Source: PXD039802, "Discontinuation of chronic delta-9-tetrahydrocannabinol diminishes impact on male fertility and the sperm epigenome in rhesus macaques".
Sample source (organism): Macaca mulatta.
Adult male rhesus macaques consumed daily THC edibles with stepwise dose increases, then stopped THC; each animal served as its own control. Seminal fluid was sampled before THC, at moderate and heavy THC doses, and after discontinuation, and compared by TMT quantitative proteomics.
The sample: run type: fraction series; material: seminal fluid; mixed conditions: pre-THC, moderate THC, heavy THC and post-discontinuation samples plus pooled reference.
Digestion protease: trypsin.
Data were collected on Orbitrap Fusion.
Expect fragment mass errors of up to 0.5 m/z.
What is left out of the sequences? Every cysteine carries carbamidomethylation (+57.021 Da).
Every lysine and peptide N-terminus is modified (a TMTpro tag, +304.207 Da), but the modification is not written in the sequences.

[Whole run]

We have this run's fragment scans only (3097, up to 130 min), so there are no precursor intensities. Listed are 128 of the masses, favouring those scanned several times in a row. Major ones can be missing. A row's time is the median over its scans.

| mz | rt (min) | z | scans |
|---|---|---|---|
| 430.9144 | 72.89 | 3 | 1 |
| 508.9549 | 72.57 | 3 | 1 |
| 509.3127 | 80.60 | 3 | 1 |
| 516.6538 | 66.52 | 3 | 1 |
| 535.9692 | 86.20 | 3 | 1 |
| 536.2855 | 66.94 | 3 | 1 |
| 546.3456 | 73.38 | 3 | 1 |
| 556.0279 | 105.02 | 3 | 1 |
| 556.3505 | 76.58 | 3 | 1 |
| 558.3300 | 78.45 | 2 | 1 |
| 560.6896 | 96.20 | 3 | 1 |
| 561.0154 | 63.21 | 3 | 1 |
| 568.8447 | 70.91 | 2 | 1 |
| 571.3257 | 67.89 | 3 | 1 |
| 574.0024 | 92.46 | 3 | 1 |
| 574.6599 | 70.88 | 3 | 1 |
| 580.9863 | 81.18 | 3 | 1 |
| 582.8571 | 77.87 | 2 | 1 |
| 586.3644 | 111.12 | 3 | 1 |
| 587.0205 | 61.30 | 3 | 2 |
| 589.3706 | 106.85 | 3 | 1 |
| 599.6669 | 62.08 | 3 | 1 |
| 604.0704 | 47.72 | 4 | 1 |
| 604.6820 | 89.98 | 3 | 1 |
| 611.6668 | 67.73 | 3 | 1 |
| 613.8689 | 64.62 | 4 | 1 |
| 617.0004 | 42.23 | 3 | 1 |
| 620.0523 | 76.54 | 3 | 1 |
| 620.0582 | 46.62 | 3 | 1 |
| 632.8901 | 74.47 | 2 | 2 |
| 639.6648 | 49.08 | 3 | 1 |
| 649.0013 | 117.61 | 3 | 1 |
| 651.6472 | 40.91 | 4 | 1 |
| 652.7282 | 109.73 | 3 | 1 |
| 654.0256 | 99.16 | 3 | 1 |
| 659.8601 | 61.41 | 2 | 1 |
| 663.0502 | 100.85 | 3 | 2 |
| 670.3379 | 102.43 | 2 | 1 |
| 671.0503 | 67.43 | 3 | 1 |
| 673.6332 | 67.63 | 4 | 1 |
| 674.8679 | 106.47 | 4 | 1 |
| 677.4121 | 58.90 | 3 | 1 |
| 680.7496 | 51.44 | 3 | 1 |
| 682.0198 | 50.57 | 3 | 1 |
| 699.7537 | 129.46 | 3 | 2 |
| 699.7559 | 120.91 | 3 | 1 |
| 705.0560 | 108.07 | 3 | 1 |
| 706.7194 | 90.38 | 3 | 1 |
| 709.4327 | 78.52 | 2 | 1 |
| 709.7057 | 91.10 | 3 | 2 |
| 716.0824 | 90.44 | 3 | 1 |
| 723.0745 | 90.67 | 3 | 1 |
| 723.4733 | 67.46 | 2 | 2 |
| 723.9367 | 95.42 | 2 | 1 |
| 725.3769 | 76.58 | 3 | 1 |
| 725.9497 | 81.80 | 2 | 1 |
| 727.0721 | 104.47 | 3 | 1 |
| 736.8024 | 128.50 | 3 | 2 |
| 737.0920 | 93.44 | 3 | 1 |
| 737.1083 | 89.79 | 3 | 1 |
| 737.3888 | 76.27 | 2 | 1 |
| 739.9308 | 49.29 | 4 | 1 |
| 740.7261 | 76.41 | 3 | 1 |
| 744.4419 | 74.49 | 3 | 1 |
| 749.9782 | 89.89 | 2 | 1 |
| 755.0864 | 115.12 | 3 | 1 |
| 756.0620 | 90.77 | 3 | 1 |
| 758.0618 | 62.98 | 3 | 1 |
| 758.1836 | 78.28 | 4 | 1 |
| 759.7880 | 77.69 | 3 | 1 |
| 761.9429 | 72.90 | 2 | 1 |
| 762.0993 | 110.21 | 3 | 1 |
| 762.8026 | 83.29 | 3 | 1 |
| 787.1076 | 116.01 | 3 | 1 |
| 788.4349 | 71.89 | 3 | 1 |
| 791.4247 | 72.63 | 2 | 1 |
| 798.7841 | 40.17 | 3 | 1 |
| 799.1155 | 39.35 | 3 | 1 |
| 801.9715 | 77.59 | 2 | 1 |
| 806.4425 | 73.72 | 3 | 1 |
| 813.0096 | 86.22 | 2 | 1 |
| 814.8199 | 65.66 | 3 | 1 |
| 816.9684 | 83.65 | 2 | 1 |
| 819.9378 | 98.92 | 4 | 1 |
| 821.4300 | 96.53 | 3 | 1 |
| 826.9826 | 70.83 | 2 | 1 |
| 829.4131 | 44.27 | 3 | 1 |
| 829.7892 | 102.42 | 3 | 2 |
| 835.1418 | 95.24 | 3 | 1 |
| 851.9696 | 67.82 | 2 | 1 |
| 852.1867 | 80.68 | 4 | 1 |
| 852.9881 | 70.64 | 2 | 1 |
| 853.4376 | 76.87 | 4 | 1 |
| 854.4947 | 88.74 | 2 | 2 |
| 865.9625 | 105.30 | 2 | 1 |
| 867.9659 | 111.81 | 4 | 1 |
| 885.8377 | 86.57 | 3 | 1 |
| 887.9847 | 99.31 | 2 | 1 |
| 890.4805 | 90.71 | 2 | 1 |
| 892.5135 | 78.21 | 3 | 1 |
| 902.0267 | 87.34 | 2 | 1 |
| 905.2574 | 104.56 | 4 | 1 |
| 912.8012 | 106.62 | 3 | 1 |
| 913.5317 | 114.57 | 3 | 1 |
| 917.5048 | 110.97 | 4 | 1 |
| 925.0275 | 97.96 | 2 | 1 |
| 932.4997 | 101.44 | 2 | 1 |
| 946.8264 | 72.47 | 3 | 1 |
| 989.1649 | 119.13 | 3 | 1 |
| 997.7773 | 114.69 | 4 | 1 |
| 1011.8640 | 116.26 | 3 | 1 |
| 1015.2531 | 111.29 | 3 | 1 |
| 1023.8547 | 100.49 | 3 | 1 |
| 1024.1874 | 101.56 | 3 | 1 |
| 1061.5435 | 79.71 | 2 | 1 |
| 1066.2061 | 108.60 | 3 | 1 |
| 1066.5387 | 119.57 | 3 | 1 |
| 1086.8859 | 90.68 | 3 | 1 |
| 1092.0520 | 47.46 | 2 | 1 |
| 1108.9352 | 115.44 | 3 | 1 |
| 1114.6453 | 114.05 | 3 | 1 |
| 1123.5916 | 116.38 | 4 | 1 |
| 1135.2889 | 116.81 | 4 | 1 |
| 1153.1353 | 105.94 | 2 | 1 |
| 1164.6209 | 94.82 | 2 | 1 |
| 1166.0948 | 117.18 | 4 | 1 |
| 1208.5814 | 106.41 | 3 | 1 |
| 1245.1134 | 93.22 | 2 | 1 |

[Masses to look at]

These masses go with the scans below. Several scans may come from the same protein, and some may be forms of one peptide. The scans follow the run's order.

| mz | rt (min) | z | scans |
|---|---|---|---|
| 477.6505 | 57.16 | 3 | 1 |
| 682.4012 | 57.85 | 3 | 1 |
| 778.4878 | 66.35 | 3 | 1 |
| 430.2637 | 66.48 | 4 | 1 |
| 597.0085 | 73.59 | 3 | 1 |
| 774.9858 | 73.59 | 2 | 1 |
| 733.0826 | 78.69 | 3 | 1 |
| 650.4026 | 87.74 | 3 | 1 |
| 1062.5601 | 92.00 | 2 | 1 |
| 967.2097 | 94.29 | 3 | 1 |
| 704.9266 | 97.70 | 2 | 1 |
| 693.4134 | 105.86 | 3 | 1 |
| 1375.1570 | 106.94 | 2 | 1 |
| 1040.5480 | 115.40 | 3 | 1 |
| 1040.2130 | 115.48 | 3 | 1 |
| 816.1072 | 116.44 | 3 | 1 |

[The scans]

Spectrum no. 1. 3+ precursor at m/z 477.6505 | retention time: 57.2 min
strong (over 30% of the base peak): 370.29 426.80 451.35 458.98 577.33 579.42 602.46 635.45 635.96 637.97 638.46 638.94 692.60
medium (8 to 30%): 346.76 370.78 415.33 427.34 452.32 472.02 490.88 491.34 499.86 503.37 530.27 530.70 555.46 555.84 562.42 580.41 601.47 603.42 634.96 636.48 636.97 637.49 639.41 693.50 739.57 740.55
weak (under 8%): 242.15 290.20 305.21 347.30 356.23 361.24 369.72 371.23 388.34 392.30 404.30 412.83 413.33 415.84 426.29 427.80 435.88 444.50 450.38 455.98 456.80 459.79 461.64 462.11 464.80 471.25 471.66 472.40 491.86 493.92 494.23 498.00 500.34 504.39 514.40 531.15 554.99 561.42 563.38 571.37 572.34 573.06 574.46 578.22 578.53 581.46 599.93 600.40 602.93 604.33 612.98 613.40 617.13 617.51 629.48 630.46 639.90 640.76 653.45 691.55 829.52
Possible peptides:
* VVVHLQK	firm
Source protein: Dipeptidyl peptidase 1 (CTSC, F7H3F1)
Peak identities: y3^2+ at 346.76, b4^2+ at 370.29, b1 at 404.30, y4^2+ at 415.33, b5^2+ at 426.80, y1 at 451.35, y1 M+1 at 452.32, p-18^3+ at 472.02, b6^2+ at 490.88, b2 at 503.37, b2 M+1 at 504.39, y2-17 at 562.42, y2-17 M+1 at 563.38, a3 at 574.46, y2 at 579.42, y2 M+1 at 580.41, b3 at 602.46, y3 at 692.60, y3 M+1 at 693.50, b4 at 739.57, b4 M+1 at 740.55, y4 at 829.52

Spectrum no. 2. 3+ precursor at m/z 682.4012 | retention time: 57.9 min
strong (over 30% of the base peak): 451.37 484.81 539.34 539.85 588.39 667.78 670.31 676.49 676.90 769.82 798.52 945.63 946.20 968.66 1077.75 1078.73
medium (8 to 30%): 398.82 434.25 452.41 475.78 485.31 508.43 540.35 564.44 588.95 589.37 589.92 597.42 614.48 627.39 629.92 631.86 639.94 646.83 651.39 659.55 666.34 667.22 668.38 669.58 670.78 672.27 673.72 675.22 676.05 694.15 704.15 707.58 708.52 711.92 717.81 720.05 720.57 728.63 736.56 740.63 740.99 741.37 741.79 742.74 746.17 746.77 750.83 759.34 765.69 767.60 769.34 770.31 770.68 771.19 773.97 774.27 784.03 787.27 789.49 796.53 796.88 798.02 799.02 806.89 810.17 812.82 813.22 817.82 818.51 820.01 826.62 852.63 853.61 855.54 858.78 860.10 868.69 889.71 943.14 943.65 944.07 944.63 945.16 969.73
Possible peptides:
* GIIAHATPQCQIK	firm
Source protein: Phospholipase A1 member A (PLA1A, F6REC7)
Peak identities: y1 at 451.37, y1 M+1 at 452.41, b7^2+ at 484.81, y6^2+ at 539.34, y2 at 564.44, b3 at 588.39, y7^2+ at 589.92, b9^2+ at 597.42, b4 at 659.55, p-18^3+ at 676.49, y9^2+ at 694.15, b5 at 796.53, b12^2+ at 798.02, y4 at 852.63, y4 M+1 at 853.61, b7 at 968.66, b7 M+1 at 969.73, y6 at 1077.75

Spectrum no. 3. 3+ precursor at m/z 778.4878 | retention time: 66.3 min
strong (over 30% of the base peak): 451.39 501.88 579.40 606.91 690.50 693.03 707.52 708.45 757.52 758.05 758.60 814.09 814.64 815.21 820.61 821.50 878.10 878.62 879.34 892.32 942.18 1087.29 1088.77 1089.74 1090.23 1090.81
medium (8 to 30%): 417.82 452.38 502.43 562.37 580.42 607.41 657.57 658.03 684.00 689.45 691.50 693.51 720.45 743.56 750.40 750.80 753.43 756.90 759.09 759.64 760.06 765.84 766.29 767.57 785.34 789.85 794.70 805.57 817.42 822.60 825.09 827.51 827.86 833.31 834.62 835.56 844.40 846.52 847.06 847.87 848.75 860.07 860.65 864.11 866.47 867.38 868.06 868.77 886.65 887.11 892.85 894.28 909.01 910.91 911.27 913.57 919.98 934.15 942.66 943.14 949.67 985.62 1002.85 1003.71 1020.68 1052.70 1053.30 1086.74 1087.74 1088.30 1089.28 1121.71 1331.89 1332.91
Possible peptides:
* PKPAPLTAEIQQK	firm
Source protein: Dipeptidyl peptidase 1 (CTSC, F7H3F1)
Peak identities: b2^2+ at 417.82, y1 at 451.39, y1 M+1 at 452.38, b4^2+ or y6-18^2+ at 501.88, y2 at 579.40, y2 M+1 at 580.42, b6^2+ at 606.91, b7^2+ or y9-18^2+ at 657.57, y3-18 at 689.45, b8^2+ at 693.03, y3 at 707.52, y3 M+1 at 708.45, y11^2+ at 750.80, b9^2+ at 757.52, b10^2+ at 814.09, y4 at 820.61, b2 at 834.62, b11^2+ at 878.10, b12^2+ at 942.18, y5 at 949.67, b4 at 1002.85, b4 M+1 at 1003.71, y6 at 1020.68, y7 at 1121.71, y9 at 1331.89, y9 M+1 at 1332.91

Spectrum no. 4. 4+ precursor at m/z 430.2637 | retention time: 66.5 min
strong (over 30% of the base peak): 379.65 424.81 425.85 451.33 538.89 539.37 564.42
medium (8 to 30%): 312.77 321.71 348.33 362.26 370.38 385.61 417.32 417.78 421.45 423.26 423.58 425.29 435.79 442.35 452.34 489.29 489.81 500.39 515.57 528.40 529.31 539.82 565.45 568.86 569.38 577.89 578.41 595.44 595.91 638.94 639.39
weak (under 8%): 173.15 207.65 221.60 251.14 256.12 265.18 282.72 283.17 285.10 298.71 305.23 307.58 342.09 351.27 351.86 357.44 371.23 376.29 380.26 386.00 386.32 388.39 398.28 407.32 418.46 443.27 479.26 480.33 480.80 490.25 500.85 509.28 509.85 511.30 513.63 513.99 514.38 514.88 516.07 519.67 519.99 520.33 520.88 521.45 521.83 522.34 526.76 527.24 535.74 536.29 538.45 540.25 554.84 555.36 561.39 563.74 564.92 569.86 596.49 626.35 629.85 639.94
Possible peptides:
* HSLVEFHLK	firm
Source protein: Phospholipase A1 member A (PLA1A, F6REC7)
Peak identities: b3^2+ at 321.71, y4^2+ at 424.81, p-18^4+ at 425.85, b5^2+ at 435.79, b1 at 442.35, b1 M+1 at 443.27, y1 at 451.33, y1 M+1 at 452.34, y5^2+ at 489.29, b2 at 529.31, y6^2+ at 538.89, y2 at 564.42, b7^2+ at 577.89, y7^2+ at 595.44, y8^2+ at 638.94

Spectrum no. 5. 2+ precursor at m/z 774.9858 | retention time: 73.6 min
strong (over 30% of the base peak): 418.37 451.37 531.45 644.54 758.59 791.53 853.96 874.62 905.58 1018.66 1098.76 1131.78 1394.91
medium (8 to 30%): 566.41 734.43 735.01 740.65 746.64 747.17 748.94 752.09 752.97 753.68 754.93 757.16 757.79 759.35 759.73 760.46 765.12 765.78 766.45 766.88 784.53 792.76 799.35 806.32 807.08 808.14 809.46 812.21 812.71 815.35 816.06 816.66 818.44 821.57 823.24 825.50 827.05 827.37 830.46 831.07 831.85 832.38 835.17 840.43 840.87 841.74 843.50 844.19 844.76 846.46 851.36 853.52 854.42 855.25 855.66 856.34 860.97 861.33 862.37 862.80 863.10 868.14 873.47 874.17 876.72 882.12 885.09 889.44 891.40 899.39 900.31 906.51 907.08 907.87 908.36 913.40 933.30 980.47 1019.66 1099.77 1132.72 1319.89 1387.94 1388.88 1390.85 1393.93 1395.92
Possible peptides:
* ILLNPQDK	firm
Source protein: Polymeric immunoglobulin receptor (PIGR, F6WY82)
Peak identities: b1 at 418.37, y1 at 451.37, b2 at 531.45, y2 at 566.41, b3 at 644.54, b4 at 758.59, y4 at 791.53, b5 at 855.66, y5 at 905.58, y5 M+1 at 906.51, y6 at 1018.66, y6 M+1 at 1019.66, b7 at 1098.76, b7 M+1 at 1099.77, y7 at 1131.78, y7 M+1 at 1132.72

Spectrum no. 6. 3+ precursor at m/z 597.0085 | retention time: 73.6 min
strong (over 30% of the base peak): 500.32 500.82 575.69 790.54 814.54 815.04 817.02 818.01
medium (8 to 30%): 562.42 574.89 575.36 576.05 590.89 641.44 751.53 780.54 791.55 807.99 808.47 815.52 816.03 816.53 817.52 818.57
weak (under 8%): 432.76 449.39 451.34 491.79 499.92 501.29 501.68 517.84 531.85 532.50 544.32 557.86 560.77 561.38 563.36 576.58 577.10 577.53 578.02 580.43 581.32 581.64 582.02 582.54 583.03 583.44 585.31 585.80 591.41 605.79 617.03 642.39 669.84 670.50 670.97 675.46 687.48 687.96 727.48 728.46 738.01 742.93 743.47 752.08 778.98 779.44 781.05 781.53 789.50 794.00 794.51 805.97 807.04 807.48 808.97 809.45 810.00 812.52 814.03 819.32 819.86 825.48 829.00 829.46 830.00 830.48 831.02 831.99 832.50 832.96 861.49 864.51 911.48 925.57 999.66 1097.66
Possible peptides:
* GSILDAMRPQQLR	firm
Source protein: von Willebrand factor A domain containing 1 (LOC114675333, A0A5F7ZMS4)
Peak identities: b2 at 449.39, y8^2+ at 500.32, y9^2+ at 557.86, b3 at 562.42, b3 M+1 at 563.36, b8^2+ at 574.89, y5 at 641.44, y5 M+1 at 642.39, b4 at 675.46, b11^2+ at 751.53, y6-17 at 780.54, b5 at 790.54, b5 M+1 at 791.55, b12^2+ at 807.99, b6 at 861.49, y8 at 999.66

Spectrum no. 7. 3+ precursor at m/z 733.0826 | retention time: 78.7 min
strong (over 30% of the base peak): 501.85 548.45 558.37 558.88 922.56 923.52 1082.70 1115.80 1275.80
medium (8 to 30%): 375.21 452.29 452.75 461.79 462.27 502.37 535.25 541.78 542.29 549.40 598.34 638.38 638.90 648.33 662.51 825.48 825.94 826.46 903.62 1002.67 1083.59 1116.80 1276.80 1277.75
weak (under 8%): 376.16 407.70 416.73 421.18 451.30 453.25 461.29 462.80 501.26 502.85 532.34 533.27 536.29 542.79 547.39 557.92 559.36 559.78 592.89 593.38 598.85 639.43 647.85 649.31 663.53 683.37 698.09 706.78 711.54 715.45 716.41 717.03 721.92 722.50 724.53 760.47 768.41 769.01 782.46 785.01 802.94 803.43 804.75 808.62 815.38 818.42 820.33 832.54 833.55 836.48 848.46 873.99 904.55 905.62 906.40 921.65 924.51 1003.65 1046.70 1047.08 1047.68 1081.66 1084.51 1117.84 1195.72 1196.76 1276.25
Possible peptides:
* GVAGGSVAVLCPYNPK	firm
Source protein: Polymeric immunoglobulin receptor (PIGR, F6WY82)
Peak identities: b8^2+ at 452.29, b2 at 461.29, y5^2+ at 461.79, b9^2+ at 501.85, b3 at 532.34, y6^2+ at 541.78, y2 at 548.45, y2 M+1 at 549.40, b10^2+ at 558.37, y7^2+ at 598.34, b11^2+ at 638.38, y8^2+ at 648.33, y3 at 662.51, y3 M+1 at 663.53, b6-18 at 715.45, b6-18 M+1 at 716.41, y4 or b14^2+ at 825.48, b7 at 832.54, b8 at 903.62, b8 M+1 at 904.55, y5 at 922.56, y5 M+1 at 923.52, b9 at 1002.67, b9 M+1 at 1003.65, y6 at 1082.70, y6 M+1 at 1083.59, b10 at 1115.80, b10 M+1 at 1116.80, y7 at 1195.72, y7 M+1 at 1196.76, b11 at 1275.80

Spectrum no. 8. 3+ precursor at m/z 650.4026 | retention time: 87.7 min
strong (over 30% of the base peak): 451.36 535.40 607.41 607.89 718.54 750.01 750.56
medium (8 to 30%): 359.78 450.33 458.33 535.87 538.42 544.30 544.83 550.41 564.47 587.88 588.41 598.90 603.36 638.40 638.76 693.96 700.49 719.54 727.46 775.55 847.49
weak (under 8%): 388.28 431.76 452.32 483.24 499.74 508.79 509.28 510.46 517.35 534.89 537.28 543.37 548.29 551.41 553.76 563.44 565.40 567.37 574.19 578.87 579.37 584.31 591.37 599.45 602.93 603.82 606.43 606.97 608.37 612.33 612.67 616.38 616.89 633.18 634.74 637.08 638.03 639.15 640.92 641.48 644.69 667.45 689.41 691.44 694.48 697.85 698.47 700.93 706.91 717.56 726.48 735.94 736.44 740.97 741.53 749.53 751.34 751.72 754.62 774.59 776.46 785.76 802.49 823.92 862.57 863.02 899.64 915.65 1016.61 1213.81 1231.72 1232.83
Possible peptides:
* ADVVLLTASGPAVK	firm
Source protein: Amine oxidase (IL4I1, F6PJF4)
Peak identities: y4^2+ at 359.78, y1 at 451.36, y1 M+1 at 452.32, y7-18^2+ or b6^2+ at 458.33, b8-18^2+ at 535.40, b8^2+ at 544.30, y2 at 550.41, y2 M+1 at 551.41, b9^2+ at 587.88, y3-18 at 603.36, b10-18^2+ at 607.41, b4 at 689.41, b12^2+ or y4-18 at 700.49, y4 at 718.54, y4 M+1 at 719.54, b13^2+ at 750.01, y5 at 775.55, y5 M+1 at 776.46, b5 at 802.49, y6 at 862.57, b6 at 915.65, b10 at 1231.72, b10 M+1 at 1232.83

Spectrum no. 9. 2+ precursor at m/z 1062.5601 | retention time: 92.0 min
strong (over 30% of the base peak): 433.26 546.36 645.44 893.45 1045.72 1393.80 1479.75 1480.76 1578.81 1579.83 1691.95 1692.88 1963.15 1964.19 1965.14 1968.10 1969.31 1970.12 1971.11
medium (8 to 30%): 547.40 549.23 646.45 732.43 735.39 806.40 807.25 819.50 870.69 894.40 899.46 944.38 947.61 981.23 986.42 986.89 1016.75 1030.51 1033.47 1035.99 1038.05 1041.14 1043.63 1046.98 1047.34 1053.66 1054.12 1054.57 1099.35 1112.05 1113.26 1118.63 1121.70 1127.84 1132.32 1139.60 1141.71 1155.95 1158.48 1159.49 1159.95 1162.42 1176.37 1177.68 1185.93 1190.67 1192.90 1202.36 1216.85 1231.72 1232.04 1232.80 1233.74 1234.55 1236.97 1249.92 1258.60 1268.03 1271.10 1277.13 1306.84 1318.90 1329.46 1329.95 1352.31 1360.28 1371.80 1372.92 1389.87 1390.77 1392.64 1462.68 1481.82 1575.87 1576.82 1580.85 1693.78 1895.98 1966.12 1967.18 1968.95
Possible peptides:
* QIVSSQNGLSAWTSWR	firm
Source protein: Lysozyme E (SPACA5, F7FWH5)
Peak identities: b1 at 433.26, b2 at 546.36, b2 M+1 at 547.40, y4 at 549.23, b3 at 645.44, b3 M+1 at 646.45, b4 at 732.43, y5 at 735.39, y6 at 806.40, y6 M+1 at 807.25, b5 at 819.50, y7 at 893.45, y7 M+1 at 894.40, b6 at 947.61, b7-18 at 1043.63, p-18^2+ at 1053.66, b8 at 1118.63, y10 at 1177.68, b9 at 1231.72, b10 at 1318.90, b11-18 at 1371.80, b11 at 1389.87, y12 at 1392.64, y13-17 at 1462.68, y13 at 1479.75, b12 at 1575.87, y14 at 1578.81, y15 at 1691.95, y15 M+1 at 1692.88

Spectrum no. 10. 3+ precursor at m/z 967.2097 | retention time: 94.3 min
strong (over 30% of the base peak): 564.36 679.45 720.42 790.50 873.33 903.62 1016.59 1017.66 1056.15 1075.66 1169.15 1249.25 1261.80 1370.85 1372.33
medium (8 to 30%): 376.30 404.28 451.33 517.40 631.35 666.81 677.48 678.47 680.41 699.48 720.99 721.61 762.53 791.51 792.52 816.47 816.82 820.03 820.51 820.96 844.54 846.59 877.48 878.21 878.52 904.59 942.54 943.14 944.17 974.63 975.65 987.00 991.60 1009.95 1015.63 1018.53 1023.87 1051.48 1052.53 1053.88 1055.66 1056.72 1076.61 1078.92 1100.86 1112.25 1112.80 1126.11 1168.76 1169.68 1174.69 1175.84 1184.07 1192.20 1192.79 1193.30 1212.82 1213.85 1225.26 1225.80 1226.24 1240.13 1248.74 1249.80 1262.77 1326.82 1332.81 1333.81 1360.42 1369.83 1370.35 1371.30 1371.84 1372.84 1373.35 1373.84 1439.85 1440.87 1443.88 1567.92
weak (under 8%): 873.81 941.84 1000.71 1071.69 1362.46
Possible peptides:
* VICLPEPVNLQASVTASHDLK	firm
Source protein: Phospholipase A1 member A (PLA1A, F6REC7)
Peak identities: a1 at 376.30, b1 at 404.28, y1 at 451.33, b2 at 517.40, y2 at 564.36, y9^2+ at 631.35, y10^2+ at 666.81, b3 at 677.48, y3 at 679.45, y3 M+1 at 680.41, b10^2+ at 720.42, a4 at 762.53, b4 at 790.50, b4 M+1 at 791.51, y4 at 816.47, b12^2+ at 820.03, y13^2+ at 844.54, y5 at 903.62, y5 M+1 at 904.59, y15^2+ at 942.54, y6 at 974.63, y6 M+1 at 975.65, b6 at 1016.59, b6 M+1 at 1017.66, y17^2+ at 1055.66, y7 at 1075.66, y7 M+1 at 1076.61, y18^2+ at 1112.25, b19^2+ at 1168.76, y8 at 1174.69, y8 M+1 at 1175.84, y19^2+ at 1192.20, b8 at 1212.82, b8 M+1 at 1213.85, b20^2+ at 1225.26, y20^2+ at 1248.74, y9 at 1261.80, y9 M+1 at 1262.77, b9 at 1326.82, y10 at 1332.81, y10 M+1 at 1333.81, b10 at 1439.85, b10 M+1 at 1440.87, b11 at 1567.92

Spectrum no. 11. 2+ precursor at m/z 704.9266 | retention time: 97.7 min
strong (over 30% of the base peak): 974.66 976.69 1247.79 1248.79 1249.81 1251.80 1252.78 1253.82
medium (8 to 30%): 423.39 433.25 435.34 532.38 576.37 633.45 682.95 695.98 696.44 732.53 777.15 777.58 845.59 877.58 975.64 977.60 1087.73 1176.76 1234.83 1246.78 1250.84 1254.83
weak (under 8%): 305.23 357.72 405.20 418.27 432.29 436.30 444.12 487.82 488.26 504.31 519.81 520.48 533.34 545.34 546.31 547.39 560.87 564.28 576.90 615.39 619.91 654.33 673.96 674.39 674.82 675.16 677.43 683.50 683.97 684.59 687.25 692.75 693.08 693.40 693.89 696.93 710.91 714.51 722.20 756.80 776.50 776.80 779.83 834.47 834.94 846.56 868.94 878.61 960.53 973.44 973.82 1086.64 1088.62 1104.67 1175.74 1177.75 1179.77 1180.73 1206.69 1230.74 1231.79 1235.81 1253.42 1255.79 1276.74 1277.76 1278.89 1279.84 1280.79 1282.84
Possible peptides:
* QVTVLELFR	firm
Source protein: Solute carrier family 2, facilitated glucose transporter member 3 (LOC715795, F7GR02)
Peak identities: y2-17 at 305.23, y3-17 at 418.27, b1 at 433.25, y3 at 435.34, y3 M+1 at 436.30, b2 at 532.38, b2 M+1 at 533.34, y4 at 564.28, b3-18 at 615.39, b3 at 633.45, y5 at 677.43, p-18^2+ at 695.98, b4-18 at 714.51, b4 at 732.53, y6 at 776.50, b5 at 845.59, b5 M+1 at 846.56, y7 at 877.58, y7 M+1 at 878.61, b6 at 974.66, b6 M+1 at 975.64, y8 at 976.69, y8 M+1 at 977.60, b7 at 1087.73, b7 M+1 at 1088.62, b8 at 1234.83, b8 M+1 at 1235.81

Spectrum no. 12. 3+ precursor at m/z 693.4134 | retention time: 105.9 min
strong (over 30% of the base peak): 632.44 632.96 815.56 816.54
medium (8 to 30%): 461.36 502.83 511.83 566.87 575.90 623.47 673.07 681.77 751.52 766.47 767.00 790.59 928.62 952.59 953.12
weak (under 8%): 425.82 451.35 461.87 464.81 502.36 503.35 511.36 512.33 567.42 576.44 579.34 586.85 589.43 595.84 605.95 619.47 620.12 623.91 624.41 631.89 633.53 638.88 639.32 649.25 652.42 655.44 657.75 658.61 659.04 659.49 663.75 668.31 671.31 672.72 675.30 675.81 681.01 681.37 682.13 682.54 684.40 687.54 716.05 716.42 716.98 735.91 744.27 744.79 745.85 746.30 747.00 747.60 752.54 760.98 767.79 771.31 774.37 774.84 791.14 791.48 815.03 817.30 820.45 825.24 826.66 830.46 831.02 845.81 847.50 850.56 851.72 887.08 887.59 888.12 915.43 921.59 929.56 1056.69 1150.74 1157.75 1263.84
Possible peptides:
* FTVVVATQLPESTLLR	firm
Source protein: NEDD8-activating enzyme E1 regulatory subunit (NAE1, H9G1D3)
Peak identities: b6^2+ at 461.36, y4 at 502.36, b7^2+ at 511.83, b8-18^2+ at 566.87, b8^2+ at 575.90, y5 at 589.43, b9-18^2+ at 623.47, b9^2+ at 632.44, b3 at 652.42, b4 at 751.52, b4 M+1 at 752.54, y7 at 815.56, y7 M+1 at 816.54, b5 at 850.56, b5 M+1 at 851.72, b6 at 921.59, y8 at 928.62, y8 M+1 at 929.56, b15^2+ at 952.59, y9 at 1056.69, b8 at 1150.74, y10 at 1157.75, b9 at 1263.84

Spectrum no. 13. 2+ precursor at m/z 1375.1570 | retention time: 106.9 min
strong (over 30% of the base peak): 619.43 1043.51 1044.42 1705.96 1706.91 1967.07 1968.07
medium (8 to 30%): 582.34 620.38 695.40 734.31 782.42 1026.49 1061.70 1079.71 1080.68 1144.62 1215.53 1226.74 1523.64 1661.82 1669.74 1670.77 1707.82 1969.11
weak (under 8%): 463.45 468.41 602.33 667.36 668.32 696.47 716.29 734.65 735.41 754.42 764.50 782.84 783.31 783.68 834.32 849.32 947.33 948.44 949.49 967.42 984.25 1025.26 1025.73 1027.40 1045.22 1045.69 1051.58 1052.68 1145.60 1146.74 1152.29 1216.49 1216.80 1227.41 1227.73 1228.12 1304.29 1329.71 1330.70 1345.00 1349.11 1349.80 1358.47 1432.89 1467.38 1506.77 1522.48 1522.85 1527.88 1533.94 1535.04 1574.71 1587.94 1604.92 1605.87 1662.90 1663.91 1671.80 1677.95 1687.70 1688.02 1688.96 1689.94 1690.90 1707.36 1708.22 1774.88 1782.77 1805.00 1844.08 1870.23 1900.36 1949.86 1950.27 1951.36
Possible peptides:
* YNLSPSIFFCATPPDDGNLCR picked at isotope +1	firm
Source protein: Sorbitol dehydrogenase (SORD, F6XVN0)
Peak identities: b1 at 468.41, b2 at 582.34, y5-17 at 602.33, y5 at 619.43, y5 M+1 at 620.38, a3 at 667.36, b3 at 695.40, y6-18 at 716.29, y6 at 734.31, a4 at 754.42, b4-18 at 764.50, b4 at 782.42, y7 at 849.32, y9-17 at 1026.49, y9-17 M+1 at 1027.40, y9 at 1043.51, y9 M+1 at 1044.42, a7 at 1051.58, b7-18 at 1061.70, b7 at 1079.71, b7 M+1 at 1080.68, y10 at 1144.62, y10 M+1 at 1145.60, y11 at 1215.53, y11 M+1 at 1216.49, b8 at 1226.74, b10 at 1533.94, b10 M+1 at 1535.04, b11-17 at 1587.94, b11 at 1604.92, y14 at 1669.74, a12 at 1677.95, b12-18 at 1688.02, b12-17 at 1688.96, b12-17 M+1 at 1689.94, b12 at 1705.96, b12 M+1 at 1706.91, y15 at 1782.77, y17-17 at 1949.86, y17 at 1967.07, y17 M+1 at 1968.07

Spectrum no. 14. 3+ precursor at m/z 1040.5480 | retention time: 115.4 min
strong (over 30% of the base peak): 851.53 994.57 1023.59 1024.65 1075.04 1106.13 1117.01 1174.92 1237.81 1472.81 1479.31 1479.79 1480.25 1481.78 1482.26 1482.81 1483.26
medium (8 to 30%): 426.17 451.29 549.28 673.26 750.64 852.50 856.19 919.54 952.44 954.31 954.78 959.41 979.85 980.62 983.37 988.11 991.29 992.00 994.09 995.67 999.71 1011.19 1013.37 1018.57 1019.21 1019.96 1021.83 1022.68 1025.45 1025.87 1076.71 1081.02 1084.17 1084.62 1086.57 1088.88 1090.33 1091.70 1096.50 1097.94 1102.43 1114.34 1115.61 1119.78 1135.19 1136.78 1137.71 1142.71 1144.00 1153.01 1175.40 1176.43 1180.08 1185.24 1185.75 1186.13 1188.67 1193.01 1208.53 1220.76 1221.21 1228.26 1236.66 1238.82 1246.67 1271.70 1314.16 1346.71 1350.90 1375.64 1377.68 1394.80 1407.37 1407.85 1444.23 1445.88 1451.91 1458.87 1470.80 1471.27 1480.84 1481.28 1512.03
Possible peptides:
* SWTATTYMEYETLTLGDMIKR picked at isotope +1	firm
Source protein: Dipeptidyl peptidase 1 (CTSC, F7H3F1)
Peak identities: y4 or b5 at 851.53, b6 at 952.44, b14^2+ at 992.00, y6 at 1023.59, y6 M+1 at 1024.65, y15^2+ at 1084.17, b7 at 1115.61, y7 at 1136.78, y7 M+1 at 1137.71, y17^2+ at 1185.24, y18^2+ or y8-17 at 1220.76, y8 at 1237.81, y8 M+1 at 1238.82, b8 at 1246.67, y9 at 1350.90, b9 at 1375.64, y10 at 1451.91, b20^2+ at 1472.81

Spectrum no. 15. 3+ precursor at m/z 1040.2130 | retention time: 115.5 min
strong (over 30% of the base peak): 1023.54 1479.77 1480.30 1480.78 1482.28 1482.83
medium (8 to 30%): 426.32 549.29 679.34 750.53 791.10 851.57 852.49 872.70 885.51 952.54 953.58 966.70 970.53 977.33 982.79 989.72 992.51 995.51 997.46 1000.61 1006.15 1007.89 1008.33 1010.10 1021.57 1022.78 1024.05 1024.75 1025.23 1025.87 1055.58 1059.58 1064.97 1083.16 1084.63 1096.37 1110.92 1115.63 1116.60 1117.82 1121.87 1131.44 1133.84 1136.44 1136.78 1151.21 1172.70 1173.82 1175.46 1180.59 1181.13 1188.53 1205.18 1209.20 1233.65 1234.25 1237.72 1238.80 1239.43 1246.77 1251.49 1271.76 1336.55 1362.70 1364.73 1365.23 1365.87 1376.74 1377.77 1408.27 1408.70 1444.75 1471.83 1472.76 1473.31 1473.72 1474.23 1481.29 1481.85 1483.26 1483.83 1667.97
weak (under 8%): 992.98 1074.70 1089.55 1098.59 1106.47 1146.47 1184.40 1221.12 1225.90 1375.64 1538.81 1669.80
Possible peptides:
* SWTATTYMEYETLTLGDMIKR	good
Source protein: Dipeptidyl peptidase 1 (CTSC, F7H3F1)
Peak identities: y4^2+ or b5^2+ at 426.32, b3 at 679.34, b4 at 750.53, y11^2+ at 791.10, y4 or b5 at 851.57, y12^2+ at 872.70, b6 at 952.54, y5 at 966.70, y6 at 1023.54, b7-17 at 1098.59, b7 at 1115.63, b7 M+1 at 1116.60, y7 at 1136.78, y8 at 1237.72, y8 M+1 at 1238.80, b8 at 1246.77, b9 at 1375.64, b20^2+ at 1472.76, b10 at 1538.81, b11 at 1667.97

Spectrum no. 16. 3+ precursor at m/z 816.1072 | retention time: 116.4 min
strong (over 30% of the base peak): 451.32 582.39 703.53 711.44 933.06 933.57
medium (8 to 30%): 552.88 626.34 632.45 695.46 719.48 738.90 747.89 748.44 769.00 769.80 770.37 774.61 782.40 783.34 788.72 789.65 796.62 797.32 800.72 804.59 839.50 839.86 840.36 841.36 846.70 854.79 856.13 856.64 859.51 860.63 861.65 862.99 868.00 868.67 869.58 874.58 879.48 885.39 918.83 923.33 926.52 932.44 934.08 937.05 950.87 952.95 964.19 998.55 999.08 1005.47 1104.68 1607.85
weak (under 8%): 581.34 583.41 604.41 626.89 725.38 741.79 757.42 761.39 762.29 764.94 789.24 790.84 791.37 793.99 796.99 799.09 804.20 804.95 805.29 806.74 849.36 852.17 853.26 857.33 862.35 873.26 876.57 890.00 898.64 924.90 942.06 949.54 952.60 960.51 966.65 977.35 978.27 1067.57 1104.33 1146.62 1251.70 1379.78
Possible peptides:
* LWGTQDVFQDIQEMK	firm
Source protein: Solute carrier family 2, facilitated glucose transporter member 3 (LOC715795, F7GR02)
Peak identities: y1 at 451.32, b7^2+ at 552.88, y2 at 582.39, y2 M+1 at 583.41, b2 at 604.41, b8^2+ at 626.34, y3 at 711.44, b10-18^2+ at 738.90, b10^2+ at 747.89, b11^2+ at 804.59, y4 at 839.50, b12-18^2+ at 859.51, b12^2+ at 868.67, b13^2+ at 933.06, y5 at 952.60, b14^2+ at 998.55, b6 at 1005.47, y6 at 1067.57, b7 at 1104.68, b8 at 1251.70, b9 at 1379.78, b11 at 1607.85

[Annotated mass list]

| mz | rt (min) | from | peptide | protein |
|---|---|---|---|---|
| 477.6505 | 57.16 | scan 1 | VVVHLQK | CTSC |
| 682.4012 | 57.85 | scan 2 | GIIAHATPQCQIK | PLA1A |
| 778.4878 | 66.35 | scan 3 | PKPAPLTAEIQQK | CTSC |
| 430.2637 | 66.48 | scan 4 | HSLVEFHLK | PLA1A |
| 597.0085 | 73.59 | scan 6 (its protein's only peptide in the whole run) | GSILDAMRPQQLR | von Willebrand factor A domain containing 1 (A0A5F7ZMS4) (rests on one peptide) |
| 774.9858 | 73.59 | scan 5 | ILLNPQDK | PIGR |
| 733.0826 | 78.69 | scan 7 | GVAGGSVAVLCPYNPK | PIGR |
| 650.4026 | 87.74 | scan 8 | ADVVLLTASGPAVK | IL4I1 |
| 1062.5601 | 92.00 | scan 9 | QIVSSQNGLSAWTSWR | SPACA5 |
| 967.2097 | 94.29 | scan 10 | VICLPEPVNLQASVTASHDLK | PLA1A |
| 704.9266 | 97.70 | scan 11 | QVTVLELFR | Solute carrier family 2, facilitated glucose transporter member 3 (F7GR02) |
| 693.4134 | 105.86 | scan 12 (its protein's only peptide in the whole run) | FTVVVATQLPESTLLR | NAE1 (rests on one peptide) |
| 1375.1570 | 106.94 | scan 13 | YNLSPSIFFCATPPDDGNLCR picked at isotope +1 | SORD |
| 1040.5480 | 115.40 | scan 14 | SWTATTYMEYETLTLGDMIKR picked at isotope +1 | CTSC |
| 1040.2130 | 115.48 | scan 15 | SWTATTYMEYETLTLGDMIKR | CTSC |
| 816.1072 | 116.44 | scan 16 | LWGTQDVFQDIQEMK | Solute carrier family 2, facilitated glucose transporter member 3 (F7GR02) |

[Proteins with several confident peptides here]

- Scans 1, 3, 14 and 15: 3 peptides of Dipeptidyl peptidase 1 (CTSC, F7H3F1). These scans cover residues 64-70, 184-204 and 215-227 of its 463 residues.
- Scans 2, 4 and 10: 3 peptides of Phospholipase A1 member A (PLA1A, F6REC7). These scans cover residues 382-390, 425-437 and 474-494 of its 498 residues.
- Scans 5 and 7: 2 peptides of Polymeric immunoglobulin receptor (PIGR, F6WY82). These scans cover residues 297-304 and 361-376 of its 764 residues.
- Scans 11 and 16: 2 peptides of Solute carrier family 2, facilitated glucose transporter member 3 (LOC715795, F7GR02). These scans cover residues 268-282 and 293-301 of its 535 residues.